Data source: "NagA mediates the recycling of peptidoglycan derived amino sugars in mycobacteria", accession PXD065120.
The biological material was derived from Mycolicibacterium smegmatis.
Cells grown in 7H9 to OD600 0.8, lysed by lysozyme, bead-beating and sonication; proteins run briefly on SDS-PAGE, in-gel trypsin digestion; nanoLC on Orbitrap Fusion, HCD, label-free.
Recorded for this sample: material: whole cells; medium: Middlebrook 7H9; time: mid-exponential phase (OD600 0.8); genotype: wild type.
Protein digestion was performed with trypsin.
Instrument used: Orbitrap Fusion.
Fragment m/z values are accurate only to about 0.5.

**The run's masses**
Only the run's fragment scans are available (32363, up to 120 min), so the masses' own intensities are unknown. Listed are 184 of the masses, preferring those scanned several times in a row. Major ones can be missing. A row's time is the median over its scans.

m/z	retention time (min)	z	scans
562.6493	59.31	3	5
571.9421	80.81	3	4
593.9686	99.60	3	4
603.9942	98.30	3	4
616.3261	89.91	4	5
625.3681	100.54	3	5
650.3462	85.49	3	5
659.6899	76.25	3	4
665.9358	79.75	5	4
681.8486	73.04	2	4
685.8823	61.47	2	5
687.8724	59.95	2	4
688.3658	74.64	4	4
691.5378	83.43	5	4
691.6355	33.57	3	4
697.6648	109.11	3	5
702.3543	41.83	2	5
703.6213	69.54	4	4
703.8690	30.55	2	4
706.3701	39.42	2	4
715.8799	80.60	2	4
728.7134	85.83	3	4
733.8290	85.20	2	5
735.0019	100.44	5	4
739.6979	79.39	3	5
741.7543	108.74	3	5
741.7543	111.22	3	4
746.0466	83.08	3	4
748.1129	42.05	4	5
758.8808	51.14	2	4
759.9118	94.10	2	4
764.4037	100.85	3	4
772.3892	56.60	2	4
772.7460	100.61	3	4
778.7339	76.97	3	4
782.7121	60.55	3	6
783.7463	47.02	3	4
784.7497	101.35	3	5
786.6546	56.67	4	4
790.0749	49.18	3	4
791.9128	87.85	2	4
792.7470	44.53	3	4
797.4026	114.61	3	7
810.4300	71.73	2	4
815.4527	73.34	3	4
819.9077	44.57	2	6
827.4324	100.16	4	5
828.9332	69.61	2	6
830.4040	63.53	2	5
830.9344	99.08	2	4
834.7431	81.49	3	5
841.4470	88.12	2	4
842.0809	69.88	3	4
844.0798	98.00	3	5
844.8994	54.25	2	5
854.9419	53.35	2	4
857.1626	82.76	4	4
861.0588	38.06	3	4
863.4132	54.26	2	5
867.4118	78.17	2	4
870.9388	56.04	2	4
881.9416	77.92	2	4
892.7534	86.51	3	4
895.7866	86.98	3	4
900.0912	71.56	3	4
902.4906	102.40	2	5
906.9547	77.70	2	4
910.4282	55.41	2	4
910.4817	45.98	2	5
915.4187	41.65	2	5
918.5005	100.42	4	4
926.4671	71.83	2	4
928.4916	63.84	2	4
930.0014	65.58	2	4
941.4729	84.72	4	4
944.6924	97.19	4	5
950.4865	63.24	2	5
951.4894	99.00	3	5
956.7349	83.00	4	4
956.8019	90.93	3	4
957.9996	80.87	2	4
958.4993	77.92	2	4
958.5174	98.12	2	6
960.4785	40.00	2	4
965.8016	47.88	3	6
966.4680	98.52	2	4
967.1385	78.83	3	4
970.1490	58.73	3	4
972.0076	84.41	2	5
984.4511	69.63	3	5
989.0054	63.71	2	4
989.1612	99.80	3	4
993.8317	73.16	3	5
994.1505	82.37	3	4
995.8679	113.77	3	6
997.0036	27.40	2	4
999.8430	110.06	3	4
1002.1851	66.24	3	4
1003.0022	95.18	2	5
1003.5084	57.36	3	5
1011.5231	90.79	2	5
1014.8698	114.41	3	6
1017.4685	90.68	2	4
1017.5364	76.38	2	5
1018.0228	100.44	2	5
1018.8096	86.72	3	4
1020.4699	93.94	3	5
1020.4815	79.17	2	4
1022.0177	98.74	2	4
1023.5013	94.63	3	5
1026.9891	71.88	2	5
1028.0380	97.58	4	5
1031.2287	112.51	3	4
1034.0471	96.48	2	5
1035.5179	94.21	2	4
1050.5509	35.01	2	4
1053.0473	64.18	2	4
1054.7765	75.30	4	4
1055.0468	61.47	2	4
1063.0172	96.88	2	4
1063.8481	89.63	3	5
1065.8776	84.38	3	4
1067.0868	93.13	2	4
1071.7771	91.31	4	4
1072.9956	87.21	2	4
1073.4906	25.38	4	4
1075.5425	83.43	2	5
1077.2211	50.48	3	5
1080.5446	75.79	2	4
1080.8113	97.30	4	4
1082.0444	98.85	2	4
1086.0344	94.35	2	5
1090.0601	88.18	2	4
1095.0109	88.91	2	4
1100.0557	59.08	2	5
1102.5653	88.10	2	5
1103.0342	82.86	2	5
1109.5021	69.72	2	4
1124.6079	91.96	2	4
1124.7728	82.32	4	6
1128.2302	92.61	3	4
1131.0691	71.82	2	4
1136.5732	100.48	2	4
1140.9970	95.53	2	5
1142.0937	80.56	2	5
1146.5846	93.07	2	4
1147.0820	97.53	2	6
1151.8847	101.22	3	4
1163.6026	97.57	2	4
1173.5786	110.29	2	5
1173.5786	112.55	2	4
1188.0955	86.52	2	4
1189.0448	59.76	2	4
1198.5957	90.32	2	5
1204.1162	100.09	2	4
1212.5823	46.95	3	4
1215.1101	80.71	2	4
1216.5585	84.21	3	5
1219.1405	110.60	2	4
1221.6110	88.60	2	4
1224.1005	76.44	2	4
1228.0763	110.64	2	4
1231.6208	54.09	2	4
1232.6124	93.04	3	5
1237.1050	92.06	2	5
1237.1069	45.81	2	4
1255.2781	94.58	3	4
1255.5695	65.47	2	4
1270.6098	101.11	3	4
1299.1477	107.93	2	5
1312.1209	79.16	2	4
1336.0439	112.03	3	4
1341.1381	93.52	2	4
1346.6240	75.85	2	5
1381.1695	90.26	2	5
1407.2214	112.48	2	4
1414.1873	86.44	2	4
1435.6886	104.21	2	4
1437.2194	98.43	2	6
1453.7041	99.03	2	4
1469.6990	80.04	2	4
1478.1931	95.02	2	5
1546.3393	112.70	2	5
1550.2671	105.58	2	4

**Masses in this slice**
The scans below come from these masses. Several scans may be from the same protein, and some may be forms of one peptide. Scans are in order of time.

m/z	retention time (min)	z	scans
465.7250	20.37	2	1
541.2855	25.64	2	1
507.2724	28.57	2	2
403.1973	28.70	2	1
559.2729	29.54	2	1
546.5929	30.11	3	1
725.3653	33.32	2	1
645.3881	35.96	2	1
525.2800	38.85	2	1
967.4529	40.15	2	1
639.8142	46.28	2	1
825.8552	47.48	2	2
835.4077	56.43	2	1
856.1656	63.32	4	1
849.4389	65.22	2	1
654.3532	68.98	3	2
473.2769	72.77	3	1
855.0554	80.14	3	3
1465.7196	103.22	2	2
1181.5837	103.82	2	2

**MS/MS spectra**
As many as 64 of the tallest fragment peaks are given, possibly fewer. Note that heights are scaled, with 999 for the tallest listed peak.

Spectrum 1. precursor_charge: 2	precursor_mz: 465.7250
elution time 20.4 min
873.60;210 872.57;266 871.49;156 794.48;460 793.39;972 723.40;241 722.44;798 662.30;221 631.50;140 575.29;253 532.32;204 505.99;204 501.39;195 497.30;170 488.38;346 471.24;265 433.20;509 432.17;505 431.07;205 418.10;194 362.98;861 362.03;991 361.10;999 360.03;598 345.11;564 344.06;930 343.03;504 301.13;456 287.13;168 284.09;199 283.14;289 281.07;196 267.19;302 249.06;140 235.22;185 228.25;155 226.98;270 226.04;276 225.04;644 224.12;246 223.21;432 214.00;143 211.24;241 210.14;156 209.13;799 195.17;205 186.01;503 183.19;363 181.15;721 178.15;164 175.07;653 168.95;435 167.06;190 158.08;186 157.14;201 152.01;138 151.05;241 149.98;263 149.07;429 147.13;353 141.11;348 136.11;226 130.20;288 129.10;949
Sequence: HAFSPSER [confident]
Protein: Cob(II)yrinic acid a,c-diamide reductase (bluB, I7GFC4)
Ions assigned: 175.07 -> y1 | 488.38 -> y4 | 575.29 -> y5 | 722.44 -> y6 | 793.39 -> y7 | 209.13 -> b2 | 157.14 -> y1-H2O | 287.13 -> y2-NH3 | 471.24 -> y4-NH3 | 181.15 -> a2 | 723.40 -> y6 iso1 | 794.48 -> y7 iso1

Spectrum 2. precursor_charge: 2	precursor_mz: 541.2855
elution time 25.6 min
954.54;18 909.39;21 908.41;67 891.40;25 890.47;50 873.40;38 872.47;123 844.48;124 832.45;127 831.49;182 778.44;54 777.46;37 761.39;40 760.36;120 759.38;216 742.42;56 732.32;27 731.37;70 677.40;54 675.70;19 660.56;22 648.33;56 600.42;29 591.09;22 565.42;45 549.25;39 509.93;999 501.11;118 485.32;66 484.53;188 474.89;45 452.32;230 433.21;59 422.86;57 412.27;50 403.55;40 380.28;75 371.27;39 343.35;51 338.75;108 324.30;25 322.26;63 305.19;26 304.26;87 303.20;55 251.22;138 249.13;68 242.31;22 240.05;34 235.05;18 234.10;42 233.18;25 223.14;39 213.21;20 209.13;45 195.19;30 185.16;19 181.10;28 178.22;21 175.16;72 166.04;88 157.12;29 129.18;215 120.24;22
Sequence: IHALVDEER [confident]
Protein: Cob(II)yrinic acid a,c-diamide reductase (bluB, I7GFC4)
Ions assigned: 175.16 -> y1 | 433.21 -> y3 | 324.30 -> y5^2+ | 831.49 -> y7 | 251.22 -> b2 | 322.26 -> b3 | 778.44 -> b7 | 157.12 -> y1-H2O | 742.42 -> y6-H2O | 233.18 -> b2-H2O | 223.14 -> a2 | 304.26 -> y2 or b3-H2O

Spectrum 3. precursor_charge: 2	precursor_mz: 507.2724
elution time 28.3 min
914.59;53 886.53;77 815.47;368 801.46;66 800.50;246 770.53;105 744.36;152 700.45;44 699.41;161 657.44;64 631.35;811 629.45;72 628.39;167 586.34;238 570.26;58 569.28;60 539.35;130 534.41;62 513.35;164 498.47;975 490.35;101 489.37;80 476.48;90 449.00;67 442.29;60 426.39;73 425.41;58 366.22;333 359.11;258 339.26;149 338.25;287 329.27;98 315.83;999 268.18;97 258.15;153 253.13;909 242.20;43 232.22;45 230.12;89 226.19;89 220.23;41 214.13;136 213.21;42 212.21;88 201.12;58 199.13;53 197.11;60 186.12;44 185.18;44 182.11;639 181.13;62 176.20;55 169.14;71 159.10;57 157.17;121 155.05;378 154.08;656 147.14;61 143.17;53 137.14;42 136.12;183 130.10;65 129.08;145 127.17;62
Sequence: VNTADALGPR [confident]
Protein: Cob(II)yrinic acid a,c-diamide reductase (bluB, I7GFC4)
Ions assigned: 329.27 -> y3 | 442.29 -> y4 | 513.35 -> y5 | 628.39 -> y6 | 699.41 -> y7 | 800.50 -> y8 | 914.59 -> y9 | 214.13 -> b2 | 157.17 -> y1-H2O | 197.11 -> b2-NH3 | 186.12 -> a2 | 657.44 -> a7 | 498.47 -> precursor-H2O^2+ | 629.45 -> y6 iso1 | 700.45 -> y7 iso1 | 801.46 -> y8 iso1

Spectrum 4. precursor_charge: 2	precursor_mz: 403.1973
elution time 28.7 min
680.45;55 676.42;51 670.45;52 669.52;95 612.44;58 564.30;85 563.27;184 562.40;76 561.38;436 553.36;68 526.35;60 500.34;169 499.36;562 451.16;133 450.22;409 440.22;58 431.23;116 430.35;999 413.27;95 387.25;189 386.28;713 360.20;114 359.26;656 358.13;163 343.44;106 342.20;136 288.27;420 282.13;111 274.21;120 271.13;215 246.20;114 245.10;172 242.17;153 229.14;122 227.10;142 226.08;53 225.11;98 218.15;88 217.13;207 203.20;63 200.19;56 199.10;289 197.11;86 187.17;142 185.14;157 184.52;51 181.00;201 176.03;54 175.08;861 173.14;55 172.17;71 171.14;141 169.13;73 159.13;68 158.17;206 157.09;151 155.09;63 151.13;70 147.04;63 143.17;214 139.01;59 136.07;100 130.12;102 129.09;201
Sequence: EDMAALR [confident]
Protein: L-cysteine:1D-myo-inositol 2-amino-2-deoxy-alpha-D-glucopyranoside ligase (mshC, A0QZY0)
Ions assigned: 175.08 -> y1 | 288.27 -> y2 | 359.26 -> y3 | 430.35 -> y4 | 561.38 -> y5 | 676.42 -> y6 | 245.10 -> b2 | 158.17 -> y1-NH3 | 413.27 -> y4-NH3 | 227.10 -> b2-H2O | 358.13 -> b3-H2O | 217.13 -> a2 | 360.20 -> y3 iso1 | 431.23 -> y4 iso1 | 562.40 -> y5 iso1

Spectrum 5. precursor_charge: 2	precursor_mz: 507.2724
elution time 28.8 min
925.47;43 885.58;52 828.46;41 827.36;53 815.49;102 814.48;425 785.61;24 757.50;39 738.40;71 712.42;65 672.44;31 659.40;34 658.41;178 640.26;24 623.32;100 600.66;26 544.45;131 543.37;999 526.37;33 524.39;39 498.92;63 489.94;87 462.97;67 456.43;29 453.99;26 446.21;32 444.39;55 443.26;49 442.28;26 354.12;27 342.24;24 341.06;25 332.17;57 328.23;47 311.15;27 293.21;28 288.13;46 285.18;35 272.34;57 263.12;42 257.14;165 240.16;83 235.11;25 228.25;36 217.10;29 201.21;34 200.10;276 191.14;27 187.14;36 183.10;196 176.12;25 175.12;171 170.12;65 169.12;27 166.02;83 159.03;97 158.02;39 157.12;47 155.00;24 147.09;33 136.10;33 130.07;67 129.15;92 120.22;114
Sequence: AQGVDPSAIR [confident]
Protein: L-cysteine:1D-myo-inositol 2-amino-2-deoxy-alpha-D-glucopyranoside ligase (mshC, A0QZY0)
Ions assigned: 175.12 -> y1 | 288.13 -> y2 | 446.21 -> y4 | 543.37 -> y5 | 658.41 -> y6 | 757.50 -> y7 | 814.48 -> y8 | 200.10 -> b2 | 257.14 -> b3 | 157.12 -> y1-H2O | 526.37 -> y5-NH3 | 925.47 -> y9-NH3 | 183.10 -> b2-NH3 | 240.16 -> b3-NH3 | 328.23 -> a4 | 443.26 -> a5 | 544.45 -> y5 iso1 | 659.40 -> y6 iso1 | 815.49 -> y8 iso1

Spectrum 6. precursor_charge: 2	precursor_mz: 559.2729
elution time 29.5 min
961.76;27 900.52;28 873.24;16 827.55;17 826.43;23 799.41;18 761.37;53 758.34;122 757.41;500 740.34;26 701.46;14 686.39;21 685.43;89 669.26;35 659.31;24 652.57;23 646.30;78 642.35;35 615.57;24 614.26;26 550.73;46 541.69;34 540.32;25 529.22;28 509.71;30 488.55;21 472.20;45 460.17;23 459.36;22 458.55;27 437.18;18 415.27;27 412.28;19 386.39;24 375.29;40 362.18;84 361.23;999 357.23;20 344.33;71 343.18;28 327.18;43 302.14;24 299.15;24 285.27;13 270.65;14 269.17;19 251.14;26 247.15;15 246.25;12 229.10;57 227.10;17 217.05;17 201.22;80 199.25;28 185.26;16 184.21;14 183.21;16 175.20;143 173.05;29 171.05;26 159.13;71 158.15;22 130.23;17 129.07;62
Sequence: AERDGIDWR [confident]
Protein: L-cysteine:1D-myo-inositol 2-amino-2-deoxy-alpha-D-glucopyranoside ligase (mshC, A0QZY0)
Ions assigned: 175.20 -> y1 | 361.23 -> y2 | 646.30 -> y5 | 761.37 -> y6 | 201.22 -> b2 | 357.23 -> b3 | 472.20 -> b4 | 529.22 -> b5 | 642.35 -> b6 | 757.41 -> b7 | 158.15 -> y1-NH3 | 343.18 -> y2-H2O | 900.52 -> y7-NH3 | 740.34 -> b7-NH3 | 173.05 -> a2 | 159.13 -> immonium W | 362.18 -> y2 iso1 | 758.34 -> b7 iso1

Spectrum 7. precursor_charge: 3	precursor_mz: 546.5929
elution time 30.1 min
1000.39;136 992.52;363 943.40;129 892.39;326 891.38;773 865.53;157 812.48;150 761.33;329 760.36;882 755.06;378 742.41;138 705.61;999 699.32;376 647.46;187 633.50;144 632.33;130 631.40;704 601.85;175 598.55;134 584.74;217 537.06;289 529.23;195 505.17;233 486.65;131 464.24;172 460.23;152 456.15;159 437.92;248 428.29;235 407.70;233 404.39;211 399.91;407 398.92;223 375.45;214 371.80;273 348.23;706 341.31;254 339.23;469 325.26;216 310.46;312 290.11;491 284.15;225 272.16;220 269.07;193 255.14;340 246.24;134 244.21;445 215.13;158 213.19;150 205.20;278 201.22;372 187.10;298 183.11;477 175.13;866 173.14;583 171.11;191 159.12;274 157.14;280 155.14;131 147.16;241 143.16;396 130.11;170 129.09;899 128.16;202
Sequence: HYVHTGMIGWDGHK [confident]
Protein: L-cysteine:1D-myo-inositol 2-amino-2-deoxy-alpha-D-glucopyranoside ligase (mshC, A0QZY0)
Ions assigned: 147.16 -> y1 | 284.15 -> y2 | 171.11 -> y3^2+ | 456.15 -> y4 | 699.32 -> y6 | 943.40 -> y8 | 1000.39 -> y9 | 399.91 -> b3 | 537.06 -> b4 | 269.07 -> b4^2+ | 348.23 -> b6^2+ | 159.12 -> immonium W

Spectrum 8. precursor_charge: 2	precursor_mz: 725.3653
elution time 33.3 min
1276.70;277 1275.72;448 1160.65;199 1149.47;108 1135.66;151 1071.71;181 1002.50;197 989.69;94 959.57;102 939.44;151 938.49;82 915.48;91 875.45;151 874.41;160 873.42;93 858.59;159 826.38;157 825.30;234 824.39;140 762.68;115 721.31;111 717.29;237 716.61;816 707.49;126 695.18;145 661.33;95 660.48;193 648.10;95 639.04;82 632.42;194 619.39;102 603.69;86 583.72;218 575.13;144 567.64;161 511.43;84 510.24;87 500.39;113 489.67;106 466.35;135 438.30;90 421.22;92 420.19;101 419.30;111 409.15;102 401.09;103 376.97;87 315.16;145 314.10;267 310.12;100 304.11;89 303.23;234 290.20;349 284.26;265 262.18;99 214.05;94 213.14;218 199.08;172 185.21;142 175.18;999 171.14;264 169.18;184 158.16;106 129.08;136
Sequence: LGLFSGHYREDR [confident]
Protein: L-cysteine:1D-myo-inositol 2-amino-2-deoxy-alpha-D-glucopyranoside ligase (mshC, A0QZY0)
Ions assigned: 175.18 -> y1 | 290.20 -> y2 | 419.30 -> y3 | 510.24 -> y8^2+ | 171.14 -> b2 | 284.26 -> b3 | 1160.65 -> b10 | 1275.72 -> b11 | 158.16 -> y1-NH3 | 915.48 -> y7-NH3 | 1002.50 -> y8-NH3 | 500.39 -> b5-H2O | 438.30 -> y6^2+ or b8^2+ | 875.45 -> y6 or b8 | 716.61 -> precursor-H2O^2+ | 1276.70 -> b11 iso1

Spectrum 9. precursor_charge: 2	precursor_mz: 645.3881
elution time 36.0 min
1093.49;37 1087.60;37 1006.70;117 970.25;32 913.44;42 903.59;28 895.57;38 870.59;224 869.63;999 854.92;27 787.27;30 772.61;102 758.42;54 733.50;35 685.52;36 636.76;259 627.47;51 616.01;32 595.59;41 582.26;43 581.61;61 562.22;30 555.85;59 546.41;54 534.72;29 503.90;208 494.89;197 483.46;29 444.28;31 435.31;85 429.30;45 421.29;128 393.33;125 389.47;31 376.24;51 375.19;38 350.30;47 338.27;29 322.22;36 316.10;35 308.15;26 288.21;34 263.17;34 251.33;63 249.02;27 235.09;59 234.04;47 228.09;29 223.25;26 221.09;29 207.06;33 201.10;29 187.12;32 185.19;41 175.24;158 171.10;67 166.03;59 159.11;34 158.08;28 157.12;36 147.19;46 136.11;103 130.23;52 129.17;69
Sequence: VAIHPSQVAVIR [confident]
Protein: Citrate lyase (Beta subunit) (MSMEI_4596, I7G5V7)
Ions assigned: 175.24 -> y1 | 288.21 -> y2 | 685.52 -> y6 | 772.61 -> y7 | 869.63 -> y8 | 435.31 -> y8^2+ | 1006.70 -> y9 | 503.90 -> y9^2+ | 421.29 -> b4 | 733.50 -> b7 | 903.59 -> b9 | 494.89 -> y9-H2O^2+ | 393.33 -> a4 | 636.76 -> precursor-H2O^2+ | 870.59 -> y8 iso1

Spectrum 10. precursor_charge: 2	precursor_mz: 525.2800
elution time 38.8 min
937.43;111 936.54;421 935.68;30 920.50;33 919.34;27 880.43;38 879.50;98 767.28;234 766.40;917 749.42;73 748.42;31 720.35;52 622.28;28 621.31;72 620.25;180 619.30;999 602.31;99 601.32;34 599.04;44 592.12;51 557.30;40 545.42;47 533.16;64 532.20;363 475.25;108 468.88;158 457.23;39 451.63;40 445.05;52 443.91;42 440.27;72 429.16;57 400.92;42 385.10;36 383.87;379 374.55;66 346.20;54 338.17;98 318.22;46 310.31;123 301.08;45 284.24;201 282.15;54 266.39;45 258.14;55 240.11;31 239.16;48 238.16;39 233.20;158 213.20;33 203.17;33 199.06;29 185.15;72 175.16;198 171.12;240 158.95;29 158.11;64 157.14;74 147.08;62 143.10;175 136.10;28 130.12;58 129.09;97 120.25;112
Compared with scan 8, the neutral mass is about 400.17 Da lighter. Shared peaks include scan 8's b2, b3 and y1. Moved by the same mass, divided by the ion's charge: that scan's y8^2+ to 310.31 (y5^2+ here).
Sequence: LGLFSGHYR [confident]
Protein: L-cysteine:1D-myo-inositol 2-amino-2-deoxy-alpha-D-glucopyranoside ligase (mshC, A0QZY0)
Ions assigned: 175.16 -> y1 | 338.17 -> y2 | 475.25 -> y3 | 532.20 -> y4 | 619.30 -> y5 | 310.31 -> y5^2+ | 766.40 -> y6 | 383.87 -> y6^2+ | 879.50 -> y7 | 440.27 -> y7^2+ | 936.54 -> y8 | 468.88 -> y8^2+ | 171.12 -> b2 | 284.24 -> b3 | 157.14 -> y1-H2O | 457.23 -> y3-H2O | 601.32 -> y5-H2O | 602.31 -> y5-NH3 | 748.42 -> y6-H2O | 749.42 -> y6-NH3 | 557.30 -> b6-H2O | 143.10 -> a2 | 120.25 -> immonium F | 136.10 -> immonium Y | 533.16 -> y4 iso1 | 620.25 -> y5 iso1 | 767.28 -> y6 iso1 | 880.43 -> y7 iso1 | 937.43 -> y8 iso1

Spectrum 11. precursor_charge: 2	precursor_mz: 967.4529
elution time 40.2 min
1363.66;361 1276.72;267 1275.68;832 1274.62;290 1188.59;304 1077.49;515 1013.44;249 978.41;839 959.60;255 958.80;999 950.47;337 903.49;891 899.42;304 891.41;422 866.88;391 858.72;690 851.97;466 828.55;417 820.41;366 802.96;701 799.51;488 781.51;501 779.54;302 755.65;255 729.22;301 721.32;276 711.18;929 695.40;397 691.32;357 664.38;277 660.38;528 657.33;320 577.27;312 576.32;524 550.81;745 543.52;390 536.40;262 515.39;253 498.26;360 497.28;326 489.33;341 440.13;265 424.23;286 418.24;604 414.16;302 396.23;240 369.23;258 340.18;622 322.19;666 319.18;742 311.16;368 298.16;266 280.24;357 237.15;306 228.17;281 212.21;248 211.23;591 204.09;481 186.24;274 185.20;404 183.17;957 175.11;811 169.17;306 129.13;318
Sequence: GSSPIEGTQVSAEDSAVDGK [confident]
Protein: Uncharacterized protein (MSMEI_0387, I7FD99)
Ions assigned: 319.18 -> y3 | 418.24 -> y4 | 489.33 -> y5 | 576.32 -> y6 | 691.32 -> y7 | 820.41 -> y8 | 891.41 -> y9 | 978.41 -> y10 | 1077.49 -> y11 | 1363.66 -> y14 | 851.97 -> y17^2+ | 729.22 -> b8 | 129.13 -> y1-H2O | 311.16 -> b4-H2O | 424.23 -> b5-H2O | 204.09 -> a3 or y2 | 958.80 -> precursor-H2O^2+

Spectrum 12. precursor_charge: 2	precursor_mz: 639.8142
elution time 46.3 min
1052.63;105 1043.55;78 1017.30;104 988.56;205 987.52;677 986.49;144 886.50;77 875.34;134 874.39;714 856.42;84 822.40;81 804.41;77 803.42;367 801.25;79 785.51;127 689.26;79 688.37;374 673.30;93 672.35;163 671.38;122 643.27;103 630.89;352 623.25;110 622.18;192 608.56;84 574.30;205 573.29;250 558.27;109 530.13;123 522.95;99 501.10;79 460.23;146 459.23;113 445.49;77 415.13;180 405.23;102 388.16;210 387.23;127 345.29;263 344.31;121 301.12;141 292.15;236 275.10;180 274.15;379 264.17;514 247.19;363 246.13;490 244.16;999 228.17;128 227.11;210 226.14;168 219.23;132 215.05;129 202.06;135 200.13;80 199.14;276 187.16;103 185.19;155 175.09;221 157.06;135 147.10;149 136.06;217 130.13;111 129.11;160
Sequence: QYLADDLDTPK [confident]
Protein: L-cysteine:1D-myo-inositol 2-amino-2-deoxy-alpha-D-glucopyranoside ligase (mshC, A0QZY0)
Ions assigned: 147.10 -> y1 | 244.16 -> y2 | 345.29 -> y3 | 460.23 -> y4 | 688.37 -> y6 | 803.42 -> y7 | 874.39 -> y8 | 987.52 -> y9 | 292.15 -> b2 | 405.23 -> b3 | 129.11 -> y1-H2O | 226.14 -> y2-H2O | 227.11 -> y2-NH3 | 671.38 -> y6-NH3 | 856.42 -> y8-H2O | 274.15 -> b2-H2O | 387.23 -> b3-H2O | 388.16 -> b3-NH3 | 459.23 -> b4-NH3 | 801.25 -> b7-H2O | 264.17 -> a2 | 573.29 -> y5 or b5-H2O | 630.89 -> precursor-H2O^2+ | 136.06 -> immonium Y | 804.41 -> y7 iso1 | 875.34 -> y8 iso1 | 988.56 -> y9 iso1

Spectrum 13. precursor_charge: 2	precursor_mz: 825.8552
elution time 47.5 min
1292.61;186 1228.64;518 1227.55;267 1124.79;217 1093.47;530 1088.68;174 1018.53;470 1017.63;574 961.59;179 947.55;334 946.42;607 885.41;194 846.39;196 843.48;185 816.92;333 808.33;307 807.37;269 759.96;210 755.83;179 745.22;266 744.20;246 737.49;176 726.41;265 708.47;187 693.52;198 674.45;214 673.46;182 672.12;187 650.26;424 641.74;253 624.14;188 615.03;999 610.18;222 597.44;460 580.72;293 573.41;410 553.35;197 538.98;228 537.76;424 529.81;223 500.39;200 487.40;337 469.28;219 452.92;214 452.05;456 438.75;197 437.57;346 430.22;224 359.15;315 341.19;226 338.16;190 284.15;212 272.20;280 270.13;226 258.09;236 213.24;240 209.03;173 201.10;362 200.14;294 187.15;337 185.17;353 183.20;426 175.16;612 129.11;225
Sequence: ADATAQFGYESGYDR [confident]
Protein: L-cysteine:1D-myo-inositol 2-amino-2-deoxy-alpha-D-glucopyranoside ligase (mshC, A0QZY0)
Ions assigned: 175.16 -> y1 | 597.44 -> y5 | 726.41 -> y6 | 946.42 -> y8 | 1093.47 -> y9 | 1292.61 -> y11 | 187.15 -> b2 | 258.09 -> b3 | 359.15 -> b4 | 430.22 -> b5 | 272.20 -> y2-H2O | 341.19 -> b4-H2O | 816.92 -> precursor-H2O^2+ | 947.55 -> y8 iso1

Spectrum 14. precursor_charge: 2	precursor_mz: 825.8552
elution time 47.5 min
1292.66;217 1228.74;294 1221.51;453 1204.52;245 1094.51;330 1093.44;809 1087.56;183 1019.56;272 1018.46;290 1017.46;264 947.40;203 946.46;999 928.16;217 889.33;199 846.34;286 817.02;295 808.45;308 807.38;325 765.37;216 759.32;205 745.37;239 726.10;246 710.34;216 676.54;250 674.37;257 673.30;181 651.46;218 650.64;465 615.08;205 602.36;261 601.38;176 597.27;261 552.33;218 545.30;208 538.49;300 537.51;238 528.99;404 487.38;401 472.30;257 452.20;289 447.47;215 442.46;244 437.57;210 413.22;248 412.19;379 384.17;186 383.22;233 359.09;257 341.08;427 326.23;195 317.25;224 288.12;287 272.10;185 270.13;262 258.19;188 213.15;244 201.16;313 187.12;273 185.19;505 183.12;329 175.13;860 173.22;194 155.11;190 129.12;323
Same precursor as scan 13 and at about the same time. The peaks in common include that scan's b2, b3, b4, y1, y5, y8, y9 and y11.
Sequence: ADATAQFGYESGYDR [confident]
Protein: L-cysteine:1D-myo-inositol 2-amino-2-deoxy-alpha-D-glucopyranoside ligase (mshC, A0QZY0)
Ions assigned: 175.13 -> y1 | 597.27 -> y5 | 889.33 -> y7 | 946.46 -> y8 | 1093.44 -> y9 | 1221.51 -> y10 | 1292.66 -> y11 | 187.12 -> b2 | 258.19 -> b3 | 359.09 -> b4 | 272.10 -> y2-H2O | 1204.52 -> y10-NH3 | 341.08 -> b4-H2O | 412.19 -> b5-H2O | 745.37 -> b8-NH3 | 817.02 -> precursor-H2O^2+ | 947.40 -> y8 iso1 | 1094.51 -> y9 iso1

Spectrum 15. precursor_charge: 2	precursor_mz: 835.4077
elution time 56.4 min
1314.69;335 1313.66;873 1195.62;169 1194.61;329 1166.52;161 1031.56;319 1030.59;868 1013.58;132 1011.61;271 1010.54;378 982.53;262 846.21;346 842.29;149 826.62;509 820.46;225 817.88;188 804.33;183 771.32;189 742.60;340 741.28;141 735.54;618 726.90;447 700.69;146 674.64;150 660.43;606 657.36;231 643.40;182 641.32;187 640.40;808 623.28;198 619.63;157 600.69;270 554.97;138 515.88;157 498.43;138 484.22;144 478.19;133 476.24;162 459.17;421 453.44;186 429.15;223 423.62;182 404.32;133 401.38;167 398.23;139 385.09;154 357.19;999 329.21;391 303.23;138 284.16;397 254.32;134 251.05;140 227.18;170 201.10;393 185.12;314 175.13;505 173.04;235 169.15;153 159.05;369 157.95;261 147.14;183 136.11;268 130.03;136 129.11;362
Sequence: AERPGEPSWPSPFGR [confident]
Protein: L-cysteine:1D-myo-inositol 2-amino-2-deoxy-alpha-D-glucopyranoside ligase (mshC, A0QZY0)
Ions assigned: 175.13 -> y1 | 476.24 -> y4 | 660.43 -> y6 | 1030.59 -> y9 | 515.88 -> y9^2+ | 1313.66 -> y12 | 657.36 -> y12^2+ | 735.54 -> y13^2+ | 201.10 -> b2 | 357.19 -> b3 | 640.40 -> b6 | 1010.54 -> b9 | 1194.61 -> b11 | 643.40 -> y6-NH3 | 623.28 -> b6-NH3 | 173.04 -> a2 | 329.21 -> a3 | 982.53 -> a9 | 826.62 -> precursor-H2O^2+ | 159.05 -> immonium W | 641.32 -> b6 iso1 | 1011.61 -> b9 iso1 | 1031.56 -> y9 iso1 | 1195.62 -> b11 iso1 | 1314.69 -> y12 iso1

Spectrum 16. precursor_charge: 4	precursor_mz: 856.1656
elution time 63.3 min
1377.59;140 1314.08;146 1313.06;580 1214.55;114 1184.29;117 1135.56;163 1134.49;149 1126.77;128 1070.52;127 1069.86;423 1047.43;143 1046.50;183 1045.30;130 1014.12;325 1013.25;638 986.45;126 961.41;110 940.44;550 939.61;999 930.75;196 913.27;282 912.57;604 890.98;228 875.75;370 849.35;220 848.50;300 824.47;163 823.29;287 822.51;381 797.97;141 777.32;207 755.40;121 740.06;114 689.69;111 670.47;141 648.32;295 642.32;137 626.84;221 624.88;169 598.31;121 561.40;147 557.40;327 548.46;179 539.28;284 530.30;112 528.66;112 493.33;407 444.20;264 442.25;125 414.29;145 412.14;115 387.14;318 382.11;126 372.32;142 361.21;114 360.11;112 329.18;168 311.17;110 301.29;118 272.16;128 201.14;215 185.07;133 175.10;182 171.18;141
Sequence: IGTGLDIQGGGSDLIFPHHEYSAAHAESVTGER [confident]
Protein: L-cysteine:1D-myo-inositol 2-amino-2-deoxy-alpha-D-glucopyranoside ligase (mshC, A0QZY0)
Ions assigned: 175.10 -> y1 | 361.21 -> y3 | 561.40 -> y5 | 648.32 -> y6 | 777.32 -> y7 | 848.50 -> y8 | 493.33 -> y9^2+ | 1214.55 -> y12 | 1377.59 -> y13 | 822.51 -> y15^2+ | 890.98 -> y16^2+ | 939.61 -> y17^2+ | 626.84 -> y17^3+ | 1013.25 -> y18^2+ | 1069.86 -> y19^2+ | 1313.06 -> y25^2+ | 875.75 -> y25^3+ | 171.18 -> b2 | 272.16 -> b3 | 329.18 -> b4 | 442.25 -> b5 | 557.40 -> b6 | 670.47 -> b7 | 912.57 -> b10 | 311.17 -> b4-H2O | 539.28 -> b6-H2O | 301.29 -> a4 | 414.29 -> a5

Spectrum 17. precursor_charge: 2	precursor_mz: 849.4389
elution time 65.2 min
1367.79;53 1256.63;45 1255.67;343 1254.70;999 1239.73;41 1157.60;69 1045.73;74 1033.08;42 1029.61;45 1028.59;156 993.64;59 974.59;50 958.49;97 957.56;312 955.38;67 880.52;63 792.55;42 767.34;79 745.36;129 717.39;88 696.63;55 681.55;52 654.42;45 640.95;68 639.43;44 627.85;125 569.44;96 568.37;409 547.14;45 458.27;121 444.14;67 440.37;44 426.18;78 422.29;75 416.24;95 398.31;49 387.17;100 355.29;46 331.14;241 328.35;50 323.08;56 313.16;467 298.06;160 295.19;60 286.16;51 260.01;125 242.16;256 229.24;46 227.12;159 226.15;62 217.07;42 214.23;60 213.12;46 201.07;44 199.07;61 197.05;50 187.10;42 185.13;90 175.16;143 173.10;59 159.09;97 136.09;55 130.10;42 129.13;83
Sequence: SATALPEAPDATDVIAR [confident]
Protein: L-cysteine:1D-myo-inositol 2-amino-2-deoxy-alpha-D-glucopyranoside ligase (mshC, A0QZY0)
Ions assigned: 175.16 -> y1 | 458.27 -> y4 | 745.36 -> y7 | 957.56 -> y9 | 1028.59 -> y10 | 1157.60 -> y11 | 1254.70 -> y12 | 627.85 -> y12^2+ | 1367.79 -> y13 | 159.09 -> b2 | 260.01 -> b3 | 331.14 -> b4 | 444.14 -> b5 | 229.24 -> y2-NH3 | 440.37 -> y4-H2O | 242.16 -> b3-H2O | 313.16 -> b4-H2O | 426.18 -> b5-H2O | 416.24 -> a5 | 958.49 -> y9 iso1 | 1029.61 -> y10 iso1 | 1255.67 -> y12 iso1

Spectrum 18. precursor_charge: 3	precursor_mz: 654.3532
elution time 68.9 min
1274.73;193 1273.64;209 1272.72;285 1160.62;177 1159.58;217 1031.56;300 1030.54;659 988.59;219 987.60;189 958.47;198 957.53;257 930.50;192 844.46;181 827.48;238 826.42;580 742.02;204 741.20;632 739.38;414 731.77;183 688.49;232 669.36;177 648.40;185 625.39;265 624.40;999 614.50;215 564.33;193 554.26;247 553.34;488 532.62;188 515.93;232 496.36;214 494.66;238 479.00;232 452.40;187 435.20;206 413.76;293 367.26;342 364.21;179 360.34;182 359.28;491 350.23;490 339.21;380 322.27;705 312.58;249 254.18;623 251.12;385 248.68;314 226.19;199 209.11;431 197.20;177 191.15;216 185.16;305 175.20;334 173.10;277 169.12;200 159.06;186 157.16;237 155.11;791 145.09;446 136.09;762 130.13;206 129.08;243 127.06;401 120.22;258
Sequence: GPVLIHALEGFSDAGHAIR picked at isotope +1 [probable]
Protein: Conserved hypothetical alanine and leucine rich protein (MSMEI_2678, I7G7B0)
Ions assigned: 175.20 -> y1 | 359.28 -> y3 | 496.36 -> y4 | 248.68 -> y4^2+ | 553.34 -> y5 | 624.40 -> y6 | 739.38 -> y7 | 826.42 -> y8 | 413.76 -> y8^2+ | 1030.54 -> y10 | 515.93 -> y10^2+ | 1159.58 -> y11 | 1272.72 -> y12 | 741.20 -> y14^2+ | 155.11 -> b2 | 254.18 -> b3 | 367.26 -> b4 | 688.49 -> b7 | 930.50 -> b9 | 987.60 -> b10 | 157.16 -> y1-H2O | 127.06 -> a2 | 226.19 -> a3 | 452.40 -> a5 | 494.66 -> b10^2+ or y14^3+ | 648.40 -> precursor-H2O^3+ | 120.22 -> immonium F | 625.39 -> y6 iso1 | 827.48 -> y8 iso1 | 1031.56 -> y10 iso1 | 1160.62 -> y11 iso1 | 1273.64 -> y12 iso1

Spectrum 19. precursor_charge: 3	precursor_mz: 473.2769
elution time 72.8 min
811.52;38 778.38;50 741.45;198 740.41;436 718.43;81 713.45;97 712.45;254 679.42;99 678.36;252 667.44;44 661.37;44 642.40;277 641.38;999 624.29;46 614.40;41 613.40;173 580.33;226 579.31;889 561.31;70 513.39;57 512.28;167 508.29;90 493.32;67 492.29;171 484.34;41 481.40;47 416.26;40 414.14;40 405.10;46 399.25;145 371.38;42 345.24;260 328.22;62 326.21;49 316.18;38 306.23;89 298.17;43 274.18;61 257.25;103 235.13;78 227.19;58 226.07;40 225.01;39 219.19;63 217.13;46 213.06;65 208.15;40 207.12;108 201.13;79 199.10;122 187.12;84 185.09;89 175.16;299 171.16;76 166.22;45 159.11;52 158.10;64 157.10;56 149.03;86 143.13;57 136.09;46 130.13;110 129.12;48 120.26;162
Sequence: RLELEVVSFAVR [confident]
Protein: Uncharacterized protein (MSMEI_0387, I7FD99)
Ions assigned: 175.16 -> y1 | 274.18 -> y2 | 345.24 -> y3 | 492.29 -> y4 | 579.31 -> y5 | 678.36 -> y6 | 399.25 -> b3 | 512.28 -> b4 | 641.38 -> b5 | 740.41 -> b6 | 157.10 -> y1-H2O | 158.10 -> y1-NH3 | 328.22 -> y3-NH3 | 561.31 -> y5-H2O | 661.37 -> y6-NH3 | 624.29 -> b5-NH3 | 129.12 -> a1 | 484.34 -> a4 | 613.40 -> a5 or b11-H2O^2+ | 493.32 -> y4 iso1 | 513.39 -> b4 iso1 | 580.33 -> y5 iso1 | 642.40 -> b5 iso1 | 679.42 -> y6 iso1 | 741.45 -> b6 iso1

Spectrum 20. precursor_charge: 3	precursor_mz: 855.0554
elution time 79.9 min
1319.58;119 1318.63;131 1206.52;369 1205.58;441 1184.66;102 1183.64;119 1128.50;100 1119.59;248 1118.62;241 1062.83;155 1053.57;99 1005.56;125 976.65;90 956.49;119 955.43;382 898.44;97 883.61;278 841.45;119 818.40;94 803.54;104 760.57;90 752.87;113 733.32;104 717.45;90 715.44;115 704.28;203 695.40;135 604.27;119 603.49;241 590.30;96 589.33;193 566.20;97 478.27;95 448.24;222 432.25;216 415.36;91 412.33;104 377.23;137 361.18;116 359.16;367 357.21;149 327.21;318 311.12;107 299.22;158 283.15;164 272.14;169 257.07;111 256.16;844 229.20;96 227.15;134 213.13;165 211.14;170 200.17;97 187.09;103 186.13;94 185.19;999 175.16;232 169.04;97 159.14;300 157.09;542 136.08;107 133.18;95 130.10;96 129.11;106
Sequence: ALAALDGWC(cam)TDALSYGGHDTESPR [confident]
Protein: L-cysteine:1D-myo-inositol 2-amino-2-deoxy-alpha-D-glucopyranoside ligase (mshC, A0QZY0)
Ions assigned: 175.16 -> y1 | 272.14 -> y2 | 359.16 -> y3 | 589.33 -> y5 | 704.28 -> y6 | 841.45 -> y7 | 898.44 -> y8 | 955.43 -> y9 | 478.27 -> y9^2+ | 1118.62 -> y10 | 1205.58 -> y11 | 603.49 -> y11^2+ | 1318.63 -> y12 | 695.40 -> y13^2+ | 752.87 -> y14^2+ | 803.54 -> y15^2+ | 883.61 -> y16^2+ | 976.65 -> y17^2+ | 185.19 -> b2 | 256.16 -> b3 | 327.21 -> b4 | 1053.57 -> y19-H2O^2+ | 299.22 -> a4 | 157.09 -> a2 or y1-H2O | 136.08 -> immonium Y | 159.14 -> immonium W | 590.30 -> y5 iso1 | 956.49 -> y9 iso1 | 1206.52 -> y11 iso1 | 1319.58 -> y12 iso1

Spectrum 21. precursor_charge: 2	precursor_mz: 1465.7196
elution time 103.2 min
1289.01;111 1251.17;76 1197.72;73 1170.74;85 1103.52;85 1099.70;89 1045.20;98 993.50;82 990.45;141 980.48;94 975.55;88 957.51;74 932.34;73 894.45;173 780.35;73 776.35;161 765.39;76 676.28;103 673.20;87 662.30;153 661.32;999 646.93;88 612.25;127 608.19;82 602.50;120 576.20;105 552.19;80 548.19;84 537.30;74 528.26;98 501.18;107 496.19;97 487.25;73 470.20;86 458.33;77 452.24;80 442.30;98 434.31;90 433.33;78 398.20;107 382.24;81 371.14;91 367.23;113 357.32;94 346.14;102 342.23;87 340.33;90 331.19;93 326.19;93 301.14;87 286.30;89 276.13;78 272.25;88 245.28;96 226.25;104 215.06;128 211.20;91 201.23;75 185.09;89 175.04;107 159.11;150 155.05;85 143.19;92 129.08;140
Sequence: LWLDAGHTVQYVQNVTDVDDPLFER [probable]
Protein: L-cysteine:1D-myo-inositol 2-amino-2-deoxy-alpha-D-glucopyranoside ligase (mshC, A0QZY0)
Ions assigned: 175.04 -> y1 | 661.32 -> y5 | 776.35 -> y6 | 990.45 -> y8 | 528.26 -> b4 | 894.45 -> b8 | 993.50 -> b9 | 433.33 -> y3-H2O | 975.55 -> b9-H2O | 1103.52 -> b10-H2O | 272.25 -> a2 | 765.39 -> a7 | 159.11 -> immonium W | 662.30 -> y5 iso1

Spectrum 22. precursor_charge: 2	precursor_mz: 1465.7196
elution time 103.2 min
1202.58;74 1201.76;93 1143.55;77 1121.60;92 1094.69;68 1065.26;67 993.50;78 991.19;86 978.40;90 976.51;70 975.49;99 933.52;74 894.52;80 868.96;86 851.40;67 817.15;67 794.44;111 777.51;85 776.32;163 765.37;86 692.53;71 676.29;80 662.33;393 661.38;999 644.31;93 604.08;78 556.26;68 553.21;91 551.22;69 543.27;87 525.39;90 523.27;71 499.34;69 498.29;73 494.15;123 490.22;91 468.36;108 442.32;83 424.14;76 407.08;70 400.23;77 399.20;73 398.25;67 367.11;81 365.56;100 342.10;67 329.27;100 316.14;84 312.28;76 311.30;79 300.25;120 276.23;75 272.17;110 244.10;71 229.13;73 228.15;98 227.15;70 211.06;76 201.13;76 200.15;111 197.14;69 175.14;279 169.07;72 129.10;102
The same precursor as scan 21 and at about the same time. The peaks in common include scan 21's b8, b9, y1, y5 and y6.
Sequence: LWLDAGHTVQYVQNVTDVDDPLFER [probable]
Protein: L-cysteine:1D-myo-inositol 2-amino-2-deoxy-alpha-D-glucopyranoside ligase (mshC, A0QZY0)
Ions assigned: 175.14 -> y1 | 661.38 -> y5 | 776.32 -> y6 | 300.25 -> b2 | 894.52 -> b8 | 993.50 -> b9 | 1121.60 -> b10 | 644.31 -> y5-NH3 | 975.49 -> b9-H2O | 272.17 -> a2 | 765.37 -> a7 or y13-H2O^2+ | 662.33 -> y5 iso1 | 777.51 -> y6 iso1

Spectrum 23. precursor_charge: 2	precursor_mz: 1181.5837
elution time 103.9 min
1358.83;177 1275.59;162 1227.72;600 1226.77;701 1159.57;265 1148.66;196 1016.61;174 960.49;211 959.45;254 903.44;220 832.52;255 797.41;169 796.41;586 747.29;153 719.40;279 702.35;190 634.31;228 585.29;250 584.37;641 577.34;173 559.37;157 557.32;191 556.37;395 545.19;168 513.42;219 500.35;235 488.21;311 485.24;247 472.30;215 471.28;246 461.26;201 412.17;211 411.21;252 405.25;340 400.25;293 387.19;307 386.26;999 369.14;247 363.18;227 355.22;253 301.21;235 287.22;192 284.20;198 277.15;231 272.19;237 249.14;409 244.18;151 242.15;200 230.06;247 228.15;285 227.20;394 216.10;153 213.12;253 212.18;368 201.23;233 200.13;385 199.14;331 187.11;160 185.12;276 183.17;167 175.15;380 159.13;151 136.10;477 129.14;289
Sequence: LLASGAAYIVEDAEYPDVYFR [confident]
Protein: L-cysteine:1D-myo-inositol 2-amino-2-deoxy-alpha-D-glucopyranoside ligase (mshC, A0QZY0)
Ions assigned: 175.15 -> y1 | 485.24 -> y3 | 796.41 -> y6 | 959.45 -> y7 | 1159.57 -> y9 | 702.35 -> y11^2+ | 227.20 -> b2 | 513.42 -> b6 | 747.29 -> b8 | 199.14 -> a2 | 556.37 -> a7 | 719.40 -> a8 | 832.52 -> a9 | 584.37 -> y4 or b7 | 136.10 -> immonium Y | 797.41 -> y6 iso1

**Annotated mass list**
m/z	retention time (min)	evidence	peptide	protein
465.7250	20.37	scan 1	HAFSPSER	bluB
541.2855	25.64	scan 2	IHALVDEER	bluB
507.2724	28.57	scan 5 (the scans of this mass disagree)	AQGVDPSAIR	mshC
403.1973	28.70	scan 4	EDMAALR	mshC
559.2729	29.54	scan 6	AERDGIDWR	mshC
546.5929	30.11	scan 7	HYVHTGMIGWDGHK	mshC
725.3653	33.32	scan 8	LGLFSGHYREDR	mshC
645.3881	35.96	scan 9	VAIHPSQVAVIR	Citrate lyase (Beta subunit) (I7G5V7)
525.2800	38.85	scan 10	LGLFSGHYR	mshC
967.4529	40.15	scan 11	GSSPIEGTQVSAEDSAVDGK	Uncharacterized protein (I7FD99)
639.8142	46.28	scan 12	QYLADDLDTPK	mshC
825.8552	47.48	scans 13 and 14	ADATAQFGYESGYDR	mshC
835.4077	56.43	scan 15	AERPGEPSWPSPFGR	mshC
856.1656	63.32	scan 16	IGTGLDIQGGGSDLIFPHHEYSAAHAESVTGER	mshC
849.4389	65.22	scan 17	SATALPEAPDATDVIAR	mshC
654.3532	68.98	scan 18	GPVLIHALEGFSDAGHAIR picked at isotope +1	Conserved hypothetical alanine and leucine rich protein (I7G7B0)
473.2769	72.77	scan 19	RLELEVVSFAVR	Uncharacterized protein (I7FD99)
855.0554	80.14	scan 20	ALAALDGWC(cam)TDALSYGGHDTESPR	mshC
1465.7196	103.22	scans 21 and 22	LWLDAGHTVQYVQNVTDVDDPLFER	mshC
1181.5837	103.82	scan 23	LLASGAAYIVEDAEYPDVYFR	mshC

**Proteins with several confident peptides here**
- Scans 1, 2 and 3: 3 peptides of Cob(II)yrinic acid a,c-diamide reductase (bluB, I7GFC4). These scans cover residues 4-11 and 71-89 of its 219 residues.
- Scans 4, 5, 6, 7, 8, 10, 12, 13, 14, 15, 16, 17, 20, 21, 22 and 23: 14 peptides of L-cysteine:1D-myo-inositol 2-amino-2-deoxy-alpha-D-glucopyranoside ligase (mshC, A0QZY0). These scans cover residues 68-101, 113-119, 143-178, 208-222, 239-271, 276-289, 305-326, 345-361 and 364-398 of its 412 residues.
- Scans 11 and 19: 2 peptides of Uncharacterized protein (MSMEI_0387, I7FD99). These scans cover residues 33-44 and 65-84 of its 84 residues.